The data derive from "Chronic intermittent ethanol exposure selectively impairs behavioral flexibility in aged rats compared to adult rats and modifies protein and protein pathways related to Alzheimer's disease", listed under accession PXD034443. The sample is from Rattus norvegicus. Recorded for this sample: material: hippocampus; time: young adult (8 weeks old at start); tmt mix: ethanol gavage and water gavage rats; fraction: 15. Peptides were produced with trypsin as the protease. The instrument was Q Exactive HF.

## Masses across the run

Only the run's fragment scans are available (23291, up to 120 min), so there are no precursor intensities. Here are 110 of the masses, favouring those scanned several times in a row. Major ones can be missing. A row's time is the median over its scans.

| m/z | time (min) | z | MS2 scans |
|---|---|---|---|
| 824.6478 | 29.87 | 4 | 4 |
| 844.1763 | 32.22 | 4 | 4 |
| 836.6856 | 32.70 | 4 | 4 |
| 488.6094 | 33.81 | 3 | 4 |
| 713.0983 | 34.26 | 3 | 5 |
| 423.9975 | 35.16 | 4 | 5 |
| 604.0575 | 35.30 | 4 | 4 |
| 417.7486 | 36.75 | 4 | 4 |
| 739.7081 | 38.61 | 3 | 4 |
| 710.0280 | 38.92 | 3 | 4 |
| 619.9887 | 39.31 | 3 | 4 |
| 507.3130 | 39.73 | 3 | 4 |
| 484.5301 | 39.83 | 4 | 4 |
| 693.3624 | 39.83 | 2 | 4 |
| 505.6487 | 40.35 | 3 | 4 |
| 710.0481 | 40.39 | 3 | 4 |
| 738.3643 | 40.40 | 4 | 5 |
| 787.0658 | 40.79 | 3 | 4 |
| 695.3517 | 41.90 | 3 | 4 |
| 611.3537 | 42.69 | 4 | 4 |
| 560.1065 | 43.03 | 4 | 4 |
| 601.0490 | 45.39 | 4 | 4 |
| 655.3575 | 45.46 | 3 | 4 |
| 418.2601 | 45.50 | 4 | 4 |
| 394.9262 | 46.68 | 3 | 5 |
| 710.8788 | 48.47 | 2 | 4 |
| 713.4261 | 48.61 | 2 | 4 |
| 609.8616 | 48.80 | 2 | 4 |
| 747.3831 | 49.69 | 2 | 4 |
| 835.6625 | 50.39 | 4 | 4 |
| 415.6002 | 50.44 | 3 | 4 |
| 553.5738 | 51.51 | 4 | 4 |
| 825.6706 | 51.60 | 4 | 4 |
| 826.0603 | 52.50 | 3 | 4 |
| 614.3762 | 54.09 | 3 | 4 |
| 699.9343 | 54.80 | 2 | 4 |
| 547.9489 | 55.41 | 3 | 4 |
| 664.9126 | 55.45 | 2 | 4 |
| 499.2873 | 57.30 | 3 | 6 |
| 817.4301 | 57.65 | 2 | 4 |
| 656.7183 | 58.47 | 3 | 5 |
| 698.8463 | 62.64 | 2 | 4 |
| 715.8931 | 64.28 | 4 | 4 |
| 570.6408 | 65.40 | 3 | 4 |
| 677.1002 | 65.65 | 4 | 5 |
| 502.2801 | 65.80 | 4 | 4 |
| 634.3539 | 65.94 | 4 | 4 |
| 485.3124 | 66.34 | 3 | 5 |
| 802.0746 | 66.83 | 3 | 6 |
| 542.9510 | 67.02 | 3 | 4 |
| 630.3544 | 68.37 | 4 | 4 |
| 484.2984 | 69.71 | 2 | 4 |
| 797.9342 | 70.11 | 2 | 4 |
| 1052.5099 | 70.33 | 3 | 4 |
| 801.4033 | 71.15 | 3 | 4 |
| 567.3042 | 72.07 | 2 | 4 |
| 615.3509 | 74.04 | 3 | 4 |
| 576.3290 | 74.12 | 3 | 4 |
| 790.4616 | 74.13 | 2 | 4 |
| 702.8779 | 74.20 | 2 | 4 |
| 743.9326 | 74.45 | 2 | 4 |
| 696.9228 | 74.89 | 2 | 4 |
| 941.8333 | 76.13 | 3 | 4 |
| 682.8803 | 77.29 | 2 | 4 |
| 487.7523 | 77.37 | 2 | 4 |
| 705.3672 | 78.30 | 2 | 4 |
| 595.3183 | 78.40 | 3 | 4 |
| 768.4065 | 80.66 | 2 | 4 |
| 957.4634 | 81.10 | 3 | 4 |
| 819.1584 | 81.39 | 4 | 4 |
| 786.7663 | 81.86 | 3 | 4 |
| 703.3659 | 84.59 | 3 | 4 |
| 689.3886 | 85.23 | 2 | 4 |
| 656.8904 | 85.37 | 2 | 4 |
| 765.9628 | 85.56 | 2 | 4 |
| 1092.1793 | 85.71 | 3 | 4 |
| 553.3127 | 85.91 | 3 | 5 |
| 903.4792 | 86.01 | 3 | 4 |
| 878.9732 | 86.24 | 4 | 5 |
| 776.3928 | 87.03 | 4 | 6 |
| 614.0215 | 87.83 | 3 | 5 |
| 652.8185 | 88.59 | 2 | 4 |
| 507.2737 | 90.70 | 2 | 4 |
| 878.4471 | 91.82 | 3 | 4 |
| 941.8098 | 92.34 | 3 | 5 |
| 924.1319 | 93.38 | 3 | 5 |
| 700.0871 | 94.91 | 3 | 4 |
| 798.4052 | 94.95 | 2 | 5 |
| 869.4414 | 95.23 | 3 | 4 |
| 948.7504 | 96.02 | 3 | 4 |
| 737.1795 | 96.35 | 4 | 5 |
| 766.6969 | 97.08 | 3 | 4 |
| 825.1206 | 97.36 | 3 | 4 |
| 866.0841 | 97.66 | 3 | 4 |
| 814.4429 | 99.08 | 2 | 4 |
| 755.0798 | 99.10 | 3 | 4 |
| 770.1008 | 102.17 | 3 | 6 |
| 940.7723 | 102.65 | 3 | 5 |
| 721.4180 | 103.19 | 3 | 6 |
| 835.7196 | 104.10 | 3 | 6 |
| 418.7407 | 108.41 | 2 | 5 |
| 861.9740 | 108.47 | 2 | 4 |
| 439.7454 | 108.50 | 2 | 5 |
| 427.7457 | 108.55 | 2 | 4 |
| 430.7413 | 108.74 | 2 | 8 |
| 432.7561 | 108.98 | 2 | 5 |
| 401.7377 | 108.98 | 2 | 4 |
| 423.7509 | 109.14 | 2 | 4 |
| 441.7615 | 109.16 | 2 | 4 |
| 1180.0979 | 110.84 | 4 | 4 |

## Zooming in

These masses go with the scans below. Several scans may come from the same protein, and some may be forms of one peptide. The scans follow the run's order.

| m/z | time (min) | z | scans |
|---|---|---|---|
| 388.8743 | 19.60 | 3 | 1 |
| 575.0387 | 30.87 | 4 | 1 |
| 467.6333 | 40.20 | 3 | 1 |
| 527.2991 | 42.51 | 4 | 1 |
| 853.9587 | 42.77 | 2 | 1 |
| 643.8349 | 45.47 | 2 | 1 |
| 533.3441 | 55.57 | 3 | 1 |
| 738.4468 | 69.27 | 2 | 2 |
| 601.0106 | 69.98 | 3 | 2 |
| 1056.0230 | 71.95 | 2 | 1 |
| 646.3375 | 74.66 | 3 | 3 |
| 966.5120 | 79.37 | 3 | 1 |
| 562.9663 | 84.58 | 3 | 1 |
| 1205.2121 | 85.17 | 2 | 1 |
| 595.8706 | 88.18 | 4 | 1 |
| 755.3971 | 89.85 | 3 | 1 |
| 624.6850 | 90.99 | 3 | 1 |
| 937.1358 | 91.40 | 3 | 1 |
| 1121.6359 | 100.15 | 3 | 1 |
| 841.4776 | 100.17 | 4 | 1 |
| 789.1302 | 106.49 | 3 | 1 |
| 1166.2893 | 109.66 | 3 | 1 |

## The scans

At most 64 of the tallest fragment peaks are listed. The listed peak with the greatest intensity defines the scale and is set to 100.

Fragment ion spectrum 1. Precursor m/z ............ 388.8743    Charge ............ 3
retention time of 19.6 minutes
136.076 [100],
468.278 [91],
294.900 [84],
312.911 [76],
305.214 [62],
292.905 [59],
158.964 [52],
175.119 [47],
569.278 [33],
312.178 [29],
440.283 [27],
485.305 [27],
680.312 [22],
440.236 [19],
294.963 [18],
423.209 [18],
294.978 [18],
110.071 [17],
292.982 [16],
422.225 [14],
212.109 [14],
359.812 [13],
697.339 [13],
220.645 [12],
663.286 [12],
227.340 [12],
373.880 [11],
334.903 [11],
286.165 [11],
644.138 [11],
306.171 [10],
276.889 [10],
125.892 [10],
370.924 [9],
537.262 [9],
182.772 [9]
Ions assigned: imm. H (110.071); imm. Y (136.076); y1 (175.119); tag ion (305.214); a1 (440.283); b1 (468.278); y5 (569.278); y6-NH3 (680.312); y6 (697.339)
Interpretation: (tmtpro)-YQDAHAR, uncertain
From: Nesprin-2 (Syne2, A0A8I5ZNW6), if the peptide is right

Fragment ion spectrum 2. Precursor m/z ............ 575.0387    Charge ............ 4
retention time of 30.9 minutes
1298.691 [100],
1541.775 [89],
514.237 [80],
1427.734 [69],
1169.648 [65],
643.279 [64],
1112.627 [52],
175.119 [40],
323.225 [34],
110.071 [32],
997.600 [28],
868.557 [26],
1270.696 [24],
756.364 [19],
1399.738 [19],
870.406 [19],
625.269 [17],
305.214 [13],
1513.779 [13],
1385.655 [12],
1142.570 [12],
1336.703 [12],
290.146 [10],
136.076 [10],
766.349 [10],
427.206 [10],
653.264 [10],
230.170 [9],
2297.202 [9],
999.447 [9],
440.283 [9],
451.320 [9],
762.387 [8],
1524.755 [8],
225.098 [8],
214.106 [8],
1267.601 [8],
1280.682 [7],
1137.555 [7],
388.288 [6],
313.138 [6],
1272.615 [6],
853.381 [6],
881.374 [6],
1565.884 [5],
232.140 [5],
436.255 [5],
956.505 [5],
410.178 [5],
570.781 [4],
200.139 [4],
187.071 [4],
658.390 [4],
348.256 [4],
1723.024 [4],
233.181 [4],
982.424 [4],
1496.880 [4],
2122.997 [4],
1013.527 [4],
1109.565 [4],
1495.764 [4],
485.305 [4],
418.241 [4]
Ions assigned: imm. H (110.071); y1 (175.119); internal-GE (187.071); y3++ (214.106); internal-SH (225.098); y2 (290.146); tag ion (305.214); y5-H2O++ (313.138); y3-NH3 (410.178); y3 (427.206); b1 (436.255); y4 (514.237); parent-NH3++++ (570.781); y5-H2O (625.269); y5 (643.279); y6 (756.364); b8-H2O++ (762.387); y7-NH3 (853.381); b2 (868.557); y7 (870.406); y8-NH3 (982.424); b3 (997.600); y8 (999.447); b4 (1112.627); b5 (1169.648); a6 (1270.696); b6-H2O (1280.682); b6 (1298.691); a7 (1399.738); b7 (1427.734); a8 (1513.779); b8-NH3 (1524.755); b8 (1541.775)
Interpretation: (tmtpro)-MK(tmtpro)EDGEENLESHDR, secure
From: Pleckstrin homology domain-containing family A member 8 (Plekha8, D3ZY60)

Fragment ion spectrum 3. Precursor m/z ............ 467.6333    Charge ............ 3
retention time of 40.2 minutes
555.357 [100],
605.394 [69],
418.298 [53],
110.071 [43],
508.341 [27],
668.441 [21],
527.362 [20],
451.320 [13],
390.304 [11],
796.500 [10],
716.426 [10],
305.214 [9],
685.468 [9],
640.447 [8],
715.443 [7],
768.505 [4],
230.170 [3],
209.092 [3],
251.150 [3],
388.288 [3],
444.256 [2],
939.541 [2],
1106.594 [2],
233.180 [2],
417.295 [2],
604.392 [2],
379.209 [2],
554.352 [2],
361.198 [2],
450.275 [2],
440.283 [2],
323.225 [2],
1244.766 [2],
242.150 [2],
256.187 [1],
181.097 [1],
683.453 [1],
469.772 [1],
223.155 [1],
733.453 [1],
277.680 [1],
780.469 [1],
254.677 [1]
Ions assigned: imm. H (110.071); internal-HL-CO (223.155); internal-LQ (242.150); internal-HL (251.150); y2++ (254.677); tag ion (305.214); internal-HLQ (379.209); a1 (390.304); b1 (418.298); y1 (451.320); y2 (508.341); a2 (527.362); b2 (555.357); y3 (605.394); a3 (640.447); b3 (668.441); y4-H2O (715.443); y4-NH3 (716.426); y4 (733.453); a4 (768.505); b4 (796.500)
Interpretation: (tmtpro)-IHLQPGK(tmtpro), secure
From: Inter-alpha-trypsin inhibitor heavy chain 2 (Itih2, A0A8I5ZVC4)

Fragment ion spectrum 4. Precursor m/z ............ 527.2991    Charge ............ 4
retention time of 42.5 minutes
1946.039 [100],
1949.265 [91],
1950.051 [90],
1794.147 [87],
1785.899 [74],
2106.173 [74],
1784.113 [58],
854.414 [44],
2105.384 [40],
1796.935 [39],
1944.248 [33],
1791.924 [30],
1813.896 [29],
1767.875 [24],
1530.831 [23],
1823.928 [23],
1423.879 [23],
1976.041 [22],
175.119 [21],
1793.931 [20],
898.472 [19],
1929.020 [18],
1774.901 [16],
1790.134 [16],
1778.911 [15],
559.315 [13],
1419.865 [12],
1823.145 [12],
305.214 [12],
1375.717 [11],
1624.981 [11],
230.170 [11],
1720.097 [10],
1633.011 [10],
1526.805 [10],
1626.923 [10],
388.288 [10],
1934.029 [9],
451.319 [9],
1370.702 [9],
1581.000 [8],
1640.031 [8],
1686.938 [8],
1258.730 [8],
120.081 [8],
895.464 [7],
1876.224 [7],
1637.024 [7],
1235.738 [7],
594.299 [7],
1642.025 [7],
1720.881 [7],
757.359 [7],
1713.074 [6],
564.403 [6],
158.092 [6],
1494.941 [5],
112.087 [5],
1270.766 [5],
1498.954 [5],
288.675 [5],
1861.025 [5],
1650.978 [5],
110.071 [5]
Ions assigned: imm. R-NH3 (112.087); imm. F (120.081); y1-NH3 (158.092); y1 (175.119); b2++ (288.675); tag ion (305.214); b2-NH3 (559.315); y5 (594.299); y6 (757.359); y7 (854.414); b5-NH3 (1235.738); y10 (1530.831); b8 (1626.923); y11 (1686.938); b10 (1861.025); parent (2106.173)
Interpretation: (tmtpro)-DRPFK(tmtpro)PYNFSAR, probable
From: Phenylalanine--tRNA ligase alpha subunit (Farsa, Q505J8)

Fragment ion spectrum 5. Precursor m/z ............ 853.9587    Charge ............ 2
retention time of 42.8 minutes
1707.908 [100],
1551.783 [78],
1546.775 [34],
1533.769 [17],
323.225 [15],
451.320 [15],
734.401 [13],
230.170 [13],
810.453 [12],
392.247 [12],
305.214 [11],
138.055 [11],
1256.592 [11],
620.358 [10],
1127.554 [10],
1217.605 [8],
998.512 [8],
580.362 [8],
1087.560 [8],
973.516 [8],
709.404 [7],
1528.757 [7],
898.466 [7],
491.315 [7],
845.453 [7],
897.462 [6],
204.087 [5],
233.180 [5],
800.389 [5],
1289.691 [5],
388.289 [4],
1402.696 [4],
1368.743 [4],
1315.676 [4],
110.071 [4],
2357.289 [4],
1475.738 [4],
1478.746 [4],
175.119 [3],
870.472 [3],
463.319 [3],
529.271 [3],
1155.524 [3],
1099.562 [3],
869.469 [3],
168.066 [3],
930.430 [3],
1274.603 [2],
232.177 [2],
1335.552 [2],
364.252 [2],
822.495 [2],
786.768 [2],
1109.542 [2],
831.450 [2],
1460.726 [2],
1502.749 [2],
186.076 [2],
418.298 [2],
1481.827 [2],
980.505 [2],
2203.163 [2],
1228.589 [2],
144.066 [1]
Ions assigned: tag ion (305.214); a1 (364.252); b1 (392.247); y1 (451.320); a2 (463.319); b2 (491.315); y2 (580.362); b3 (620.358); y3 (709.404); b4 (734.401); y4 (810.453); a5 (869.469); b5 (897.462); b5 isotope (898.466); y5 (973.516); b6-H2O (980.505); b6 (998.512); y6 (1087.560); a7 (1099.562); b7-H2O (1109.542); b7 (1127.554); b8 (1256.592); y8 (1315.676)
Interpretation: (tmtpro)-SVENYTEEK(tmtpro), secure
From: BICD cargo adaptor 1 (Bicd1, A0A8I5ZKI9)

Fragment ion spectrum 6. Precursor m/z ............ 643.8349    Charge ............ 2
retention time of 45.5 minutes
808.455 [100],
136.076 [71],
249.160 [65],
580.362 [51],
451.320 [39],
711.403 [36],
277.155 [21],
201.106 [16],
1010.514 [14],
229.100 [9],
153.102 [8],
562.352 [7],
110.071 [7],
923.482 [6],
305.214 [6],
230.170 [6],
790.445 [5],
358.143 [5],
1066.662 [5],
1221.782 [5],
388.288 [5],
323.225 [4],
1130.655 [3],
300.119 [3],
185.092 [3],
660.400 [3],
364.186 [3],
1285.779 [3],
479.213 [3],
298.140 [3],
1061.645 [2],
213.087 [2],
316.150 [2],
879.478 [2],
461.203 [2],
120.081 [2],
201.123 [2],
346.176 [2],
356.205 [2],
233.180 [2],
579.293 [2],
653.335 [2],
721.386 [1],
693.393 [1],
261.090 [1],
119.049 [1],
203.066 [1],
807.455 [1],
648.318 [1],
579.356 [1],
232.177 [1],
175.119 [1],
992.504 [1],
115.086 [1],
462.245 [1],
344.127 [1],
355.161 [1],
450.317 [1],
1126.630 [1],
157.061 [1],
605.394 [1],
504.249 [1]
Ions assigned: imm. Y (136.076); internal-DP-CO (185.092); internal-PM-CO (201.106); internal-LS (201.123); internal-SD (203.066); internal-DP (213.087); internal-PM (229.100); a2 (249.160); internal-ME (261.090); b2 (277.155); internal-LSD-H2O (298.140); internal-SDP (300.119); tag ion (305.214); internal-LSD (316.150); internal-DPM (344.127); b3-H2O (346.176); internal-PME (358.143); b3 (364.186); y1 (451.320); b4-H2O (461.203); y5++ (462.245); b4 (479.213); y2-H2O (562.352); y2 (580.362); y3-H2O (693.393); y3 (711.403); y4-H2O (790.445); y4 (808.455); y5 (923.482); y6-H2O (992.504); y6 (1010.514)
Interpretation: YLSDPMEK(tmtpro), secure
From: Synaptoporin (Synpr, P22831)

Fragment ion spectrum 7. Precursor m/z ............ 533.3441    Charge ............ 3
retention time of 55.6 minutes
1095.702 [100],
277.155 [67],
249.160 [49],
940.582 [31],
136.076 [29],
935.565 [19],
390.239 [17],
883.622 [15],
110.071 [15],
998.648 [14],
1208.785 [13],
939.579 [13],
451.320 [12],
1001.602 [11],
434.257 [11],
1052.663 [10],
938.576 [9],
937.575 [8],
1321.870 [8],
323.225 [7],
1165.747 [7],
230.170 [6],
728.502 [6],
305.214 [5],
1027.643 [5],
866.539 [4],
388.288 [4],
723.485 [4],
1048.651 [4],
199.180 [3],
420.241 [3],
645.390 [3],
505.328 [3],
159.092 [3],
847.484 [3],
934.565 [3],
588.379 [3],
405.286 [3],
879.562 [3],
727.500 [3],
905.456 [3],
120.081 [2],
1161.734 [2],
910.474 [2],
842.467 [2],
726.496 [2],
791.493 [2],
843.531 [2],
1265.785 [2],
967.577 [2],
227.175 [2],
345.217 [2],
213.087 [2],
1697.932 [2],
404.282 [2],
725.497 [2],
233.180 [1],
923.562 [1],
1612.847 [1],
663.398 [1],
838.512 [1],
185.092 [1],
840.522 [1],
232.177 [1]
Ions assigned: imm. Y (136.076); internal-PD-CO (185.092); internal-LL-CO (199.180); internal-PD (213.087); internal-LL (227.175); a2 (249.160); b2 (277.155); tag ion (305.214); b3 (390.239); y1 (451.320); internal-PDK(tmtpro) (645.390); y2 (883.622); y3 (998.648); y4 (1095.702); y5 (1208.785); y6 (1321.870)
Interpretation: IYLLPDK(tmtpro)K(tmtpro), secure
From: Synaptotagmin-7 (Syt7, Q62747)

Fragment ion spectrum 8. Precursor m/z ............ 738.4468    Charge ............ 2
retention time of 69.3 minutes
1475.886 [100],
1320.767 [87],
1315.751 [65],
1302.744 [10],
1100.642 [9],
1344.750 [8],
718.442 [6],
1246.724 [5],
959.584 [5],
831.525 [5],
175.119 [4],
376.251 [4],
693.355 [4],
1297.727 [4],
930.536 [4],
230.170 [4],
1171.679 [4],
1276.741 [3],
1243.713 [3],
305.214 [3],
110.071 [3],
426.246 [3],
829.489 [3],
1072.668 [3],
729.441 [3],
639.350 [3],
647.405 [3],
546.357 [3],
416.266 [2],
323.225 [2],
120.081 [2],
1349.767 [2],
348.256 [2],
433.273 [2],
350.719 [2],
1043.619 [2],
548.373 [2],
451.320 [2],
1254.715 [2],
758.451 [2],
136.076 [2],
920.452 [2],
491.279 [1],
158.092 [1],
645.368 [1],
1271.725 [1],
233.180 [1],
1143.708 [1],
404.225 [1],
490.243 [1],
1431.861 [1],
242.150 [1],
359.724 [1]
Ions assigned: y1-NH3 (158.092); y1 (175.119); tag ion (305.214); a1 (348.256); b1 (376.251); y4 (404.225); b2 (433.273); b3 (546.357); y6 (645.368); b4 (647.405); b5 (718.442); parent-H2O++ (729.441); y7 (758.451); y8 (829.489); b6 (831.525); y9 (930.536); b7 (959.584); y10 (1043.619); b8 (1072.668); y11 (1100.642); b9 (1143.708); parent (1475.886)
Interpretation: (tmtpro)-AGLTALQLAASR, secure
From: Ankyrin repeat domain 63 (Ankrd63, A0A8I6AAG2)

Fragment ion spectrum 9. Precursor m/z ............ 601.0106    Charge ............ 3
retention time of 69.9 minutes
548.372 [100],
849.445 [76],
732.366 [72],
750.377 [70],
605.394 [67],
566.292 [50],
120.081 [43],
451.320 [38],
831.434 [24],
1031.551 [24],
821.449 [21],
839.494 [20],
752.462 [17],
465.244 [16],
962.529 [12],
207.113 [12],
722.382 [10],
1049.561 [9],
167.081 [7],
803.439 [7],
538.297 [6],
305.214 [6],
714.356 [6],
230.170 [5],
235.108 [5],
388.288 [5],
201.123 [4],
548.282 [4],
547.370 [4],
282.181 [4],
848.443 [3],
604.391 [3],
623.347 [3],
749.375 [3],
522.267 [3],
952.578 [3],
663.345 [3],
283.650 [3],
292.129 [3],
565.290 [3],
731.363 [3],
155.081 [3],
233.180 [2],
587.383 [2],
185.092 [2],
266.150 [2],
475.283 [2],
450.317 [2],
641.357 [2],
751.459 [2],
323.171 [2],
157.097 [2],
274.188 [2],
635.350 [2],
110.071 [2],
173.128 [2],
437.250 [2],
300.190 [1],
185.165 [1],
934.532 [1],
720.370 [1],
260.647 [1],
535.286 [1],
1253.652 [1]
Ions assigned: imm. F (120.081); internal-GP (155.081); internal-PS-CO (157.097); internal-PS-H2O (167.081); internal-IS-CO (173.128); internal-PS (185.092); internal-IS (201.123); internal-SF-CO (207.113); internal-SF (235.108); internal-SVI-H2O (282.181); internal-SFG (292.129); internal-SVI (300.190); tag ion (305.214); a1 (437.250); y1 (451.320); b1 (465.244); a2 (538.297); b2-H2O (548.282); y2 (548.372); b2 (566.292); y3-H2O (587.383); y3 (605.394); a3 (635.350); b3 (663.345); a4 (722.382); b4-H2O (732.366); b4 (750.377); y4 (752.462); a5 (821.449); b5-H2O (831.434); y5 (839.494); b5 (849.445); a6 (934.532); y6 (952.578); b6 (962.529); b7-H2O (1031.551); b7 (1049.561); b9 (1253.652)
Interpretation: (tmtpro)-C(cam)TPSVISFGPK(tmtpro), secure
From: Heat shock protein 105 kDa (Hsph1, Q66HA8)

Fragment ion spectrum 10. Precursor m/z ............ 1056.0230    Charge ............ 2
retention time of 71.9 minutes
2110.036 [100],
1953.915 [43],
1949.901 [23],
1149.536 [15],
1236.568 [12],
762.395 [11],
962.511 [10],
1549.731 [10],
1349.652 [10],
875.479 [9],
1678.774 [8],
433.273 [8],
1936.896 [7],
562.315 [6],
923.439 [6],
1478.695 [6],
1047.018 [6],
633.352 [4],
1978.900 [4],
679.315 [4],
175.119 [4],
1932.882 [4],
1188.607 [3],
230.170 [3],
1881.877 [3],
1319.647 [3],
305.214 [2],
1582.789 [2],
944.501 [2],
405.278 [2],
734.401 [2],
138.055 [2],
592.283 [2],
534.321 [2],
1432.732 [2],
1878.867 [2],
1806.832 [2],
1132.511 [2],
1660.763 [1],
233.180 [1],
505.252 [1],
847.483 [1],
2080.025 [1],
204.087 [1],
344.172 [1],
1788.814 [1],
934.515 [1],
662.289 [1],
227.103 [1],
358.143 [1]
Ions assigned: y1 (175.119); internal-PE (227.103); tag ion (305.214); y2-NH3 (344.172); internal-PEM (358.143); a1 (405.278); b1 (433.273); y4 (505.252); a2 (534.321); b2 (562.315); y5 (592.283); b3 (633.352); y6-NH3 (662.289); y6 (679.315); a4 (734.401); b4 (762.395); a5 (847.483); b5 (875.479); y8 (923.439); a6 (934.515); b6-H2O (944.501); b6 (962.511); parent-H2O++ (1047.018); y10-NH3 (1132.511); y10 (1149.536); b8 (1188.607); y11 (1236.568); b9 (1319.647); y12 (1349.652); b10 (1432.732); y13 (1478.695); y14 (1549.731); y15-H2O (1660.763); y15 (1678.774)
Interpretation: (tmtpro)-QEAELSPEMISSGSWR, secure
From: Phenylalanine--tRNA ligase alpha subunit (Farsa, Q505J8)

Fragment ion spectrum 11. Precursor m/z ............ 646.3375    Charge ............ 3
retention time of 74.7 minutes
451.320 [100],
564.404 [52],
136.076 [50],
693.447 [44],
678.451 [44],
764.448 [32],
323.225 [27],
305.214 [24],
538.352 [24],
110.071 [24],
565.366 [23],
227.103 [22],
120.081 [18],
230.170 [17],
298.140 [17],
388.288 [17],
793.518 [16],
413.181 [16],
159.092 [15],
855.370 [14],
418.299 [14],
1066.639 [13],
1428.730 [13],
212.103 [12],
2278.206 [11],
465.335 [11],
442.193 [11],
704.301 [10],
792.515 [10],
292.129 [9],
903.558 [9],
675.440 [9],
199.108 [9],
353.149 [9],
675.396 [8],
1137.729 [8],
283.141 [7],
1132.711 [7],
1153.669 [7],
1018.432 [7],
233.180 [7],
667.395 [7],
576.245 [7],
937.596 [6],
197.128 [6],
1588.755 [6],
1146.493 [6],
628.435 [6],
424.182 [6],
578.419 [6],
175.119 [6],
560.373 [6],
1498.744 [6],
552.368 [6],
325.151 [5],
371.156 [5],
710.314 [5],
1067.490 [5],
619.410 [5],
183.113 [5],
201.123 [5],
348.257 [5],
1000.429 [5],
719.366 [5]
Ions assigned: no ion series assigned
Interpretation: no reliable match

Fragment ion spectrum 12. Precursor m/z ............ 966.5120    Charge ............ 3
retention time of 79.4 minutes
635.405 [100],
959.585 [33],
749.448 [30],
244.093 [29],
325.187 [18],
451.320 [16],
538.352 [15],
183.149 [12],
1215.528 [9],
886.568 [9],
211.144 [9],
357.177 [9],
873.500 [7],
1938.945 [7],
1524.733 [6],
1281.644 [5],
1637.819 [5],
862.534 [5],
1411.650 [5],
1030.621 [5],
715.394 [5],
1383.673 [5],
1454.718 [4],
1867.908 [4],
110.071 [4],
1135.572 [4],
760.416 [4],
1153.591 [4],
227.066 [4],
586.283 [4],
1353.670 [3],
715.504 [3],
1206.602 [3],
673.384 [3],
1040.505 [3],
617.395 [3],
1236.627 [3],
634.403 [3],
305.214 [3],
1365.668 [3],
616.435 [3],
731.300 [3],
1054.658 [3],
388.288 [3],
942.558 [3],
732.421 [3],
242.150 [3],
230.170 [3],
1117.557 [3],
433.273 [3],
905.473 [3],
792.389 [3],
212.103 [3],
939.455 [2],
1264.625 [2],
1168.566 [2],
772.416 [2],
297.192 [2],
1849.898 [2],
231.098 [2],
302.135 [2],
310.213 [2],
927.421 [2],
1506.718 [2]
Ions assigned: imm. H (110.071); internal-PL-CO (183.149); internal-PL (211.144); internal-NP (212.103); b2-NH3 (227.066); internal-TE (231.098); internal-QL (242.150); b2 (244.093); internal-TEA (302.135); tag ion (305.214); internal-PVL (310.213); internal-PLN (325.187); b3 (357.177); y1 (451.320); y2 (538.352); b5 (586.283); y3-H2O (617.395); y3 (635.405); y4-NH3 (732.421); y4 (749.448); y5 (862.534); y6-NH3 (942.558); y6 (959.585); y7 (1030.621); b10 (1215.528); b12 (1411.650); b13-H2O (1506.718); b13 (1524.733); b14 (1637.819); b16-H2O (1849.898); b16 (1867.908); b17 (1938.945)
Interpretation: DQLQTFSEEHPVLLTEAPLNPSK(tmtpro), secure
From: a variant or close relative of Alpha-centractin (Actr1a, P85515)

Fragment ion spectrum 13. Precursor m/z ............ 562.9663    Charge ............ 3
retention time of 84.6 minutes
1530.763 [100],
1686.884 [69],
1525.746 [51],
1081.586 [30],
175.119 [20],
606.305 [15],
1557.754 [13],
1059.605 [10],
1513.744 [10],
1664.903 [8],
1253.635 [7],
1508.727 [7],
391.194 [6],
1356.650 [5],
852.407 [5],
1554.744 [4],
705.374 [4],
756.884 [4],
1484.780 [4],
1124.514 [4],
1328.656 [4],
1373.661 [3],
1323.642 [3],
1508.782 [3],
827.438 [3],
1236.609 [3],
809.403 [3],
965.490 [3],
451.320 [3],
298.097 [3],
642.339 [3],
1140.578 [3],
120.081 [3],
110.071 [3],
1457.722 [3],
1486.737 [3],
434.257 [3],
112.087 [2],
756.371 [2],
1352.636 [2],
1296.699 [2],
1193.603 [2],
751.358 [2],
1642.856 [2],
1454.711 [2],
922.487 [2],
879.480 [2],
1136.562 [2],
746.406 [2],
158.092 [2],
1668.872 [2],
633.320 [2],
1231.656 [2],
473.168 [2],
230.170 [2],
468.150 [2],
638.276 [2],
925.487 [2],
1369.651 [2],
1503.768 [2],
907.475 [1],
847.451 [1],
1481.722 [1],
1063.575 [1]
Ions assigned: no ion series assigned
Interpretation: unknown

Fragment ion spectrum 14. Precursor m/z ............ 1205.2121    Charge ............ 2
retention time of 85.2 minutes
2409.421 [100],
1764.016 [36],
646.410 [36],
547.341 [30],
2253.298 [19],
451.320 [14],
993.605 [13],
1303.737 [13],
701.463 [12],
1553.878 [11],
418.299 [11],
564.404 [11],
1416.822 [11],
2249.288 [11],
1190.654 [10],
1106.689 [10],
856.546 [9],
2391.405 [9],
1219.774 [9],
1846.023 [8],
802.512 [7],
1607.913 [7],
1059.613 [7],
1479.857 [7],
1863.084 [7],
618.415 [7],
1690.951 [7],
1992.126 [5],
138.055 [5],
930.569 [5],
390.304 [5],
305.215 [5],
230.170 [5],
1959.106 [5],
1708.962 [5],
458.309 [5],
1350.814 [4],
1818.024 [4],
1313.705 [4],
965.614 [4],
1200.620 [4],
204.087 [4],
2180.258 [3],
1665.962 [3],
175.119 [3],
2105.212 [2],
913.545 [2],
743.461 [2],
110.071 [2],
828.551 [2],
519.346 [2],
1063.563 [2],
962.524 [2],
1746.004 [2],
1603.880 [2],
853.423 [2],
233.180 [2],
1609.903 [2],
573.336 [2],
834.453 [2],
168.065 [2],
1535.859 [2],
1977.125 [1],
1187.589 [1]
Ions assigned: imm. H (110.071); tag ion (305.215); a1 (390.304); b1 (418.299); y1 (451.320); a2 (519.346); b2 (547.341); y2 (564.404); a3 (618.415); b3 (646.410); y3 (701.463); b4 (743.461); y4 (802.512); a5 (828.551); b5 (856.546); y5-NH3 (913.545); y5 (930.569); a6 (965.614); b6 (993.605); y6 (1059.613); b7 (1106.689); y7 (1190.654); b8 (1219.774); y8 (1303.737); b9 (1350.814); y9 (1416.822); b10 (1479.857); y10-H2O (1535.859); y10 (1553.878); b11 (1607.913); b12-H2O (1690.951); b12 (1708.962); y12-H2O (1746.004); y12 (1764.016); a13 (1818.024); b13 (1846.023); y13 (1863.084); b14 (1959.106); y14 (1992.126); parent (2409.421)
Interpretation: (tmtpro)-IEVPLHLLMEQTHLK(tmtpro), secure
From: Heat shock protein 105 kDa (Hsph1, Q66HA8)

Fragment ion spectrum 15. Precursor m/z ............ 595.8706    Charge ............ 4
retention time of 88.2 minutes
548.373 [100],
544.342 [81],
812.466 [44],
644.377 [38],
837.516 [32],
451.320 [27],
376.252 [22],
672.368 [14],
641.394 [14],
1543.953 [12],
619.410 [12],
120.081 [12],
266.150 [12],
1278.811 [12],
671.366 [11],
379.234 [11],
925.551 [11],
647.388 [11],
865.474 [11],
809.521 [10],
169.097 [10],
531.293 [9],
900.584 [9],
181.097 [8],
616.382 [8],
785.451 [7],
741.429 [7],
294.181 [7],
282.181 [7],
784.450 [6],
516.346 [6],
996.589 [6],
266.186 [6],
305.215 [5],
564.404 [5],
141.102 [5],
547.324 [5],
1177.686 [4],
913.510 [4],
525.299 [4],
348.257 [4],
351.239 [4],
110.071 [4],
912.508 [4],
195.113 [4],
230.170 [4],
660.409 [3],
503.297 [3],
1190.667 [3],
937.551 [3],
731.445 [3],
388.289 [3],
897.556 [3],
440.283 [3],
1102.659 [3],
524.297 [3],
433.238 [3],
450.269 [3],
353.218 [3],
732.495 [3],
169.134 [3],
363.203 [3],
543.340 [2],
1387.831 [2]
Ions assigned: internal-PA-CO (141.102); internal-PA (169.097); internal-PP (195.113); internal-PAP (266.150); internal-PAL (282.181); internal-PPV (294.181); tag ion (305.215); a1 (348.257); internal-ALPA (353.218); internal-PAPP (363.203); b1 (376.252); internal-PPAL (379.234); internal-PALPA (450.269); y1 (451.320); a3 (516.346); internal-PPAPPA (531.293); b3 (544.342); internal-PAPPAL (547.324); y2 (548.373); y3 (619.410); b4 (641.394); y4 (732.495); a6 (809.521); b6 (837.516); y6 (900.584); b9 (1102.659); y10 (1278.811); y13 (1543.953)
Interpretation: (tmtpro)-APAPPVPPAPPALPALAPK(tmtpro), secure
From: EH domain binding protein 1 (Ehbp1, F1LVX2)

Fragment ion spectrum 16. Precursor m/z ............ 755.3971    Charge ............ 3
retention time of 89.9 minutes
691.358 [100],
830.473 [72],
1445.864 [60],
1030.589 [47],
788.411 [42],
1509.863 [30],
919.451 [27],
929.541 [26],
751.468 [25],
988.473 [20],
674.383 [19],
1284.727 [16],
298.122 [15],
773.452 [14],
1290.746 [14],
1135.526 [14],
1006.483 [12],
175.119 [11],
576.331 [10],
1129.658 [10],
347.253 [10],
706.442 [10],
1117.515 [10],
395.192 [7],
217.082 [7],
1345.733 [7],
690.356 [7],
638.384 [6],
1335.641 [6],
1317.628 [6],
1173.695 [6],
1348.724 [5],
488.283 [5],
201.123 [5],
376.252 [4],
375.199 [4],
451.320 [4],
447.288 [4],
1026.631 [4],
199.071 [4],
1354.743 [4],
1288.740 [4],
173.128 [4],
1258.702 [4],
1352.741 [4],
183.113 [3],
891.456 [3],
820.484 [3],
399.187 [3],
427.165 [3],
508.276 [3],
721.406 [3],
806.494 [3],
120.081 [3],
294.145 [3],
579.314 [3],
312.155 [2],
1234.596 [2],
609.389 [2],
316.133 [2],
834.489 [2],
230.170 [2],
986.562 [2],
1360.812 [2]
Ions assigned: internal-VT-CO (173.128); y1 (175.119); internal-VT-H2O (183.113); internal-SE-H2O (199.071); internal-VT (201.123); internal-SE (217.082); internal-PMS-H2O (298.122); internal-PMS (316.133); y3 (375.199); b1 (376.252); b2 (447.288); y4 (488.283); b3 (576.331); y6 (674.383); b4 (691.358); y7 (773.452); b5 (788.411); y8 (830.473); a6 (891.456); b6 (919.451); y9 (929.541); b7-H2O (988.473); b7 (1006.483); y10 (1030.589); b8-H2O (1117.515); y11 (1129.658); b8 (1135.526); b9 (1234.596); y12 (1258.702); b10-H2O (1317.628); b10 (1335.641); y13 (1345.733)
Interpretation: (tmtpro)-AAEDPMSEVTVGVSVLAER, secure
From: Protein kinase C delta type (Prkcd, P09215)

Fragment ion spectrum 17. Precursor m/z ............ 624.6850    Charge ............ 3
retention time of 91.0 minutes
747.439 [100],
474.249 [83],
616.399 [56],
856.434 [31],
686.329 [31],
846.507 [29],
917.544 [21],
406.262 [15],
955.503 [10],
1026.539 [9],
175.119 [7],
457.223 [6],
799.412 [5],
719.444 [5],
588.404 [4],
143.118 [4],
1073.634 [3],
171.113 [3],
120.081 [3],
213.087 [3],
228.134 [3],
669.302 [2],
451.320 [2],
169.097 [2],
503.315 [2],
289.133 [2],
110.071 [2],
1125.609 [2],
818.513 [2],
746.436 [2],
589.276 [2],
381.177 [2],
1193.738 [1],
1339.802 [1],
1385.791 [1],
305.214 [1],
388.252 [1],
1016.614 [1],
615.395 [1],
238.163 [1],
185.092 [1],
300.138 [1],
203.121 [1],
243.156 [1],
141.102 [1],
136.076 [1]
Ions assigned: internal-PA-CO (141.102); internal-VA-CO (143.118); internal-PA (169.097); internal-VA (171.113); y1 (175.119); internal-PD-CO (185.092); internal-PD (213.087); internal-AVG (228.134); y2-NH3 (289.133); internal-PAM (300.138); tag ion (305.214); internal-PDPA (381.177); b1 (406.262); y4-NH3 (457.223); y4 (474.249); b2 (503.315); a3 (588.404); y5 (589.276); b3 (616.399); y6-NH3 (669.302); y6 (686.329); a4 (719.444); b4 (747.439); y7 (799.412); a5 (818.513); b5 (846.507); y8 (856.434); b6 (917.544); y9 (955.503); b7 (1016.614); y10 (1026.539); b8 (1073.634); y11 (1125.609)
Interpretation: (tmtpro)-TPLMVAVGLPDPAMR, secure
From: Ankyrin repeat domain 63 (Ankrd63, A0A8I6AAG2)

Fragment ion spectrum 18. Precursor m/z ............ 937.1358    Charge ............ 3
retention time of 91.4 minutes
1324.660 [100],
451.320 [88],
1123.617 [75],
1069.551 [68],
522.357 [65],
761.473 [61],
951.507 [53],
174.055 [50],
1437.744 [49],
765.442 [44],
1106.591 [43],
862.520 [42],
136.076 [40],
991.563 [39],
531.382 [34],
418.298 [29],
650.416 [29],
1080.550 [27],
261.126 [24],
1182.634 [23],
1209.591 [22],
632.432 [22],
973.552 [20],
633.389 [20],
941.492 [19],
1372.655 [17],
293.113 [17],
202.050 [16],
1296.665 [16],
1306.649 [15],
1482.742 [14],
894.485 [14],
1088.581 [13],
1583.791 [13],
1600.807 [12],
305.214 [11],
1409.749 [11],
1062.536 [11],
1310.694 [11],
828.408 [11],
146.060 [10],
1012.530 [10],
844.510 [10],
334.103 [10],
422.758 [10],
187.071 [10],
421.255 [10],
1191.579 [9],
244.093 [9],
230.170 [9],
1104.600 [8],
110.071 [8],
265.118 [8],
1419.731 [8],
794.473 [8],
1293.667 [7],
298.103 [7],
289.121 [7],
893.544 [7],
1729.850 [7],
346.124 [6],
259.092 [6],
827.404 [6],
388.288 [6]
Ions assigned: imm. Y (136.076); internal-EG (187.071); internal-DQ (244.093); internal-EE (259.092); internal-YE-CO (265.118); internal-YE (293.113); tag ion (305.214); internal-DW(diox) (334.103); internal-TED (346.124); b1 (418.298); y1 (451.320); y2 (522.357); b2 (531.382); b3 (632.432); y3-NH3 (633.389); y3 (650.416); b4 (761.473); y4 (765.442); b5-H2O (844.510); b5 (862.520); y5 (894.485); y6 (951.507); b6-H2O (973.552); b6 (991.563); y7-H2O (1062.536); y7 (1080.550); b7-H2O (1088.581); b7 (1106.591); y8-H2O (1191.579); y8 (1209.591); a8 (1296.665); b8-H2O (1306.649); b8 (1324.660); y9 (1372.655); a9 (1409.749); b9-H2O (1419.731); b9 (1437.744); b10 (1600.807); b11 (1729.850)
Interpretation: (tmtpro)-LLTETEDW(diox)LYEEGEDQAK(tmtpro), probable
From: Heat shock protein 105 kDa (Hsph1, Q66HA8)

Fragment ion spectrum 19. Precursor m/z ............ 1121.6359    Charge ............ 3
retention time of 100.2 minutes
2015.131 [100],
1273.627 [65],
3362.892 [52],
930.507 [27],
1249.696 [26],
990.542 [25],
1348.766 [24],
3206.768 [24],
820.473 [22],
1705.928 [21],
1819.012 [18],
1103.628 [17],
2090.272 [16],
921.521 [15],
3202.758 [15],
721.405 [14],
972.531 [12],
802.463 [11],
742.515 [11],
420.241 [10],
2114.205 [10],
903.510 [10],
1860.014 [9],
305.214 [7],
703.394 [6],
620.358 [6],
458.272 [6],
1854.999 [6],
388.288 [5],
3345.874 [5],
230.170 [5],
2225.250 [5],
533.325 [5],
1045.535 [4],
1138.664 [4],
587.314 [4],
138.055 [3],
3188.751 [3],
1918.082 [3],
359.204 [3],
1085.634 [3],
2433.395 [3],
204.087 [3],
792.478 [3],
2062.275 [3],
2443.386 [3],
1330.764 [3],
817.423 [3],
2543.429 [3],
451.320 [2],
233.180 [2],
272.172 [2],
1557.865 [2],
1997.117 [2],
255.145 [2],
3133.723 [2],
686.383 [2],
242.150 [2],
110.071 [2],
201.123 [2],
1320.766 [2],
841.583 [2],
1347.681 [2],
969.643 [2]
Ions assigned: internal-LS (201.123); internal-LQ (242.150); y2-NH3 (255.145); y2 (272.172); tag ion (305.214); y3 (359.204); b1 (420.241); y4 (458.272); b2 (533.325); y5 (587.314); b3 (620.358); y6 (686.383); b4-H2O (703.394); b4 (721.405); internal-PVLK(tmtpro) (742.515); a5 (792.478); b5-H2O (802.463); y7 (817.423); b5 (820.473); b6-H2O (903.510); b6 (921.521); y8 (930.507); b7-H2O (990.542); y9 (1045.535); b8-H2O (1103.628); b9 (1249.696); y11 (1273.627); a10 (1320.766); b10-H2O (1330.764); b10 (1348.766); y12 (1705.928); y13 (1819.012); y14 (1918.082); y15-H2O (1997.117); y15 (2015.131); a14 (2062.275); b14 (2090.272); y16 (2114.205); y17-NH3 (2225.250); b17 (2433.395); y20 (2543.429); parent (3362.892)
Interpretation: (tmtpro)-DLSTVTSLQVPVLK(tmtpro)PMDLMVEVSPR, secure
From: Serine/threonine-protein phosphatase 2A 55 kDa regulatory subunit B gamma isoform (Ppp2r2c, P97888)

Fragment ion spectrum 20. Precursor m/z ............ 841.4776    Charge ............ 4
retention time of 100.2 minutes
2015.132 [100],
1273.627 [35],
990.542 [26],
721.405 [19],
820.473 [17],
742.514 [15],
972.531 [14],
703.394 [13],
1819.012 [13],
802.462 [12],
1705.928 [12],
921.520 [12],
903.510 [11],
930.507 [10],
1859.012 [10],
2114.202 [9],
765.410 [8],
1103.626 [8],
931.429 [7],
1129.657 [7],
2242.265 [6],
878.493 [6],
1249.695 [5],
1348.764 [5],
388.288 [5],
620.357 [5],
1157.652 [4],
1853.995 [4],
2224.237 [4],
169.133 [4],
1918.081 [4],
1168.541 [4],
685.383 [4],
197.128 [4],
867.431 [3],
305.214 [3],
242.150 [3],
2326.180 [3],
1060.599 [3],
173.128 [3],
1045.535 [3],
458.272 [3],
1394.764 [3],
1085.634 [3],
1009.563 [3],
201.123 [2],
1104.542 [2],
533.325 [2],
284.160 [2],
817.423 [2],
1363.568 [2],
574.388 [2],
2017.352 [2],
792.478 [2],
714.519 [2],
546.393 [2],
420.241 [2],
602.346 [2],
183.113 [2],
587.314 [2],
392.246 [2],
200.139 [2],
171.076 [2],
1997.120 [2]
Same neutral mass as scan 19, at another charge and at about the same time. Shared peaks include scan 19's y8, y9, y11, y12, y13, y14, y15 and y16.
Ions assigned: internal-VP-CO (169.133); internal-LS-CO (173.128); internal-LS-H2O (183.113); internal-VP (197.128); internal-LS (201.123); internal-LQ (242.150); internal-VSP (284.160); tag ion (305.214); a1 (392.246); b1 (420.241); y4 (458.272); b2 (533.325); internal-LK(tmtpro) (546.393); y5 (587.314); b3-H2O (602.346); b3 (620.357); b4-H2O (703.394); b4 (721.405); internal-PVLK(tmtpro) (742.514); a5 (792.478); b5-H2O (802.462); y7 (817.423); b5 (820.473); b6-H2O (903.510); b6 (921.520); y8 (930.507); b7-H2O (990.542); y9 (1045.535); b8-H2O (1103.626); b9 (1249.695); y11 (1273.627); b10 (1348.764); y12 (1705.928); y13 (1819.012); y14 (1918.081); y15-H2O (1997.120); y15 (2015.132); y16 (2114.202); y17-H2O (2224.237); y17 (2242.265)
Interpretation: (tmtpro)-DLSTVTSLQVPVLK(tmtpro)PMDLMVEVSPR, secure
From: Serine/threonine-protein phosphatase 2A 55 kDa regulatory subunit B gamma isoform (Ppp2r2c, P97888)

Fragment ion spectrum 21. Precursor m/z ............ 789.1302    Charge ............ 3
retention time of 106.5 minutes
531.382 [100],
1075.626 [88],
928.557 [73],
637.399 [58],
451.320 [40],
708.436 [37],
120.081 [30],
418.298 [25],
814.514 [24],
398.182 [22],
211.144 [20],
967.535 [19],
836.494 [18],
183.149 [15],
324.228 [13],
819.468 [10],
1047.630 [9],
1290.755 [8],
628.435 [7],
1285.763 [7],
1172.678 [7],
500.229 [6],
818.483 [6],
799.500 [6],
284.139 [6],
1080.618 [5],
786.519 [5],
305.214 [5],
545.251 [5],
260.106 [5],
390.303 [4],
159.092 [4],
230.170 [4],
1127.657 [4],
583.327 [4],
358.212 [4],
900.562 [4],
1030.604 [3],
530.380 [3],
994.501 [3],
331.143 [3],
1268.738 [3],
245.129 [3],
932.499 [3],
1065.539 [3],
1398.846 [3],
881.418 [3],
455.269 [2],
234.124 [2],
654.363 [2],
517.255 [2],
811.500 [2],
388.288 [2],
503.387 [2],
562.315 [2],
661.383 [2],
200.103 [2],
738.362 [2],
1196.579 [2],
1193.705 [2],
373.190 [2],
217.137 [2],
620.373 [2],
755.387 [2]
Ions assigned: imm. F (120.081); imm. W (159.092); internal-IP-CO (183.149); internal-QA (200.103); internal-IP (211.144); internal-FP (245.129); internal-MQ (260.106); internal-PW (284.139); tag ion (305.214); internal-PLL (324.228); internal-MQA (331.143); internal-FPL (358.212); internal-LMQ (373.190); a1 (390.303); internal-PWN (398.182); b1 (418.298); y1 (451.320); internal-PLLM (455.269); a2 (503.387); b2 (531.382); internal-PWNF (545.251); internal-PLLMQ (583.327); y2-NH3 (620.373); b3 (628.435); y2 (637.399); internal-PLLMQA (654.363); y3 (708.436); internal-PWNFPL (755.387); a4 (786.519); b4 (814.514); y4-H2O (818.483); y4-NH3 (819.468); y4 (836.494); a5 (900.562); b5 (928.557); y5 (967.535); a6 (1047.630); b6 (1075.626); y6 (1080.618); b7 (1172.678); y7 (1193.705); b8-NH3 (1268.738); b8 (1285.763); y8 (1290.755); b9 (1398.846)
Interpretation: (tmtpro)-IIPWNFPLLMQAWK(tmtpro), secure
From: Aldehyde dehydrogenase, mitochondrial (Aldh2, P11884)

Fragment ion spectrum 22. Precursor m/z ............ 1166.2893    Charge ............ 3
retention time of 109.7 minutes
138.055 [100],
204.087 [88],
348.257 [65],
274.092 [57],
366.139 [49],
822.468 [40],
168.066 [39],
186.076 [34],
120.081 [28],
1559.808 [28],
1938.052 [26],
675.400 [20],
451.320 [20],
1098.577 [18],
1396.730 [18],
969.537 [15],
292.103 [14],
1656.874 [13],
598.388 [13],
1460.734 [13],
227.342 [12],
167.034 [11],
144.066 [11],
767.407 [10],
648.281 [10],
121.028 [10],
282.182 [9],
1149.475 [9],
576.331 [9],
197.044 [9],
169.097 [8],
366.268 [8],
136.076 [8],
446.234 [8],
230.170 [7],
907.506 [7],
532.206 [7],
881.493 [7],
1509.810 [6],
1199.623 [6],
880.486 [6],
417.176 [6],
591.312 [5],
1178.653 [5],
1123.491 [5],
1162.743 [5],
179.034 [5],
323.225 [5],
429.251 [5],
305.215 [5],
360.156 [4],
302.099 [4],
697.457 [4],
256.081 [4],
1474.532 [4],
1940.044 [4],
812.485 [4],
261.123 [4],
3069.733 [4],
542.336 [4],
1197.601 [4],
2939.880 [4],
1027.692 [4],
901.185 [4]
Ions assigned: imm. F (120.081); imm. Y (136.076); internal-PAL (282.182); tag ion (305.215); a1 (348.257); internal-PALF (429.251); internal-PALFI (542.336); b3 (576.331); b4 (675.400); y7 (767.407); b5 (822.468); y8 (880.486); y8 isotope (881.493); b6 (969.537); b7 (1098.577); y11 (1178.653); b8 (1199.623); y13 (1396.730); b10 (1460.734); y14 (1509.810); b11 (1559.808); b12 (1656.874); y18 (1938.052)
Interpretation: (tmtpro)-AAEVFFETFNVPALFISMQAVLSLYATGR, secure
From: Alpha-centractin (Actr1a, P85515)

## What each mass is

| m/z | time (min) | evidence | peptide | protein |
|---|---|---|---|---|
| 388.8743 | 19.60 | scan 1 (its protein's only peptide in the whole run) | (tmtpro)-YQDAHAR (only a guess) | Syne2, if the peptide is right (rests on one peptide) |
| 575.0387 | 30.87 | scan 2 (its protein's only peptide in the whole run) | (tmtpro)-MK(tmtpro)EDGEENLESHDR | Plekha8 (rests on one peptide) |
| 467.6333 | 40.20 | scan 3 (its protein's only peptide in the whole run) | (tmtpro)-IHLQPGK(tmtpro) | Itih2 (rests on one peptide) |
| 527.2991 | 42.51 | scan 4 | (tmtpro)-DRPFK(tmtpro)PYNFSAR | Farsa |
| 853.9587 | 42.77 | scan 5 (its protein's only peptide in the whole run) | (tmtpro)-SVENYTEEK(tmtpro) | Bicd1 (rests on one peptide) |
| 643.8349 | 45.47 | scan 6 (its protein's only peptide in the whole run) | YLSDPMEK(tmtpro) | Synpr (rests on one peptide) |
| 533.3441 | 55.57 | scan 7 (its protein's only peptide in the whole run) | IYLLPDK(tmtpro)K(tmtpro) | Syt7 (rests on one peptide) |
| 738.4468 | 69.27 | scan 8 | (tmtpro)-AGLTALQLAASR | Ankrd63 |
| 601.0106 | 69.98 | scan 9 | (tmtpro)-C(cam)TPSVISFGPK(tmtpro) | Hsph1 |
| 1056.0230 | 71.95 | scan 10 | (tmtpro)-QEAELSPEMISSGSWR | Farsa |
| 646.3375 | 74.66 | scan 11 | unlabelled | - |
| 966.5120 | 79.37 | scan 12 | DQLQTFSEEHPVLLTEAPLNPSK(tmtpro) | a variant or close relative of Actr1a |
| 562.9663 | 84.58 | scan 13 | unlabelled | - |
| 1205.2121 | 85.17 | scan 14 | (tmtpro)-IEVPLHLLMEQTHLK(tmtpro) | Hsph1 |
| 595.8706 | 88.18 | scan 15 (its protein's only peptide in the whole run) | (tmtpro)-APAPPVPPAPPALPALAPK(tmtpro) | Ehbp1 (rests on one peptide) |
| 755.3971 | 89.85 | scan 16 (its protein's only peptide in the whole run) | (tmtpro)-AAEDPMSEVTVGVSVLAER | Prkcd (rests on one peptide) |
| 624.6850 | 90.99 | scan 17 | (tmtpro)-TPLMVAVGLPDPAMR | Ankrd63 |
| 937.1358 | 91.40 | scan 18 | (tmtpro)-LLTETEDW(diox)LYEEGEDQAK(tmtpro) | Hsph1 |
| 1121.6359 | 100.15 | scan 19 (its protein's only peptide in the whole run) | (tmtpro)-DLSTVTSLQVPVLK(tmtpro)PMDLMVEVSPR | Ppp2r2c (rests on one peptide) |
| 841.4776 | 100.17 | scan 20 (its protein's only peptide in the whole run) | (tmtpro)-DLSTVTSLQVPVLK(tmtpro)PMDLMVEVSPR | Ppp2r2c (rests on one peptide) |
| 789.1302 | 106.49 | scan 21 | (tmtpro)-IIPWNFPLLMQAWK(tmtpro) | Aldh2 |
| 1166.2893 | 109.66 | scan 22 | (tmtpro)-AAEVFFETFNVPALFISMQAVLSLYATGR | Actr1a |

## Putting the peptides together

- Scans 4 and 10: 2 peptides of Phenylalanine--tRNA ligase alpha subunit (Farsa, Q505J8). These scans cover residues 188-215 of its 508 residues.
- Scans 8 and 17: 2 peptides of Ankyrin repeat domain 63 (Ankrd63, A0A8I6AAG2). These scans cover residues 49-63 and 153-164 of its 390 residues.
- Scans 9, 14 and 18: 3 peptides of Heat shock protein 105 kDa (Hsph1, Q66HA8). These scans cover residues 34-44, 317-331 and 669-686 of its 858 residues.
- Scans 12 and 22: 2 peptides of Alpha-centractin (Actr1a, P85515) or of its close relatives.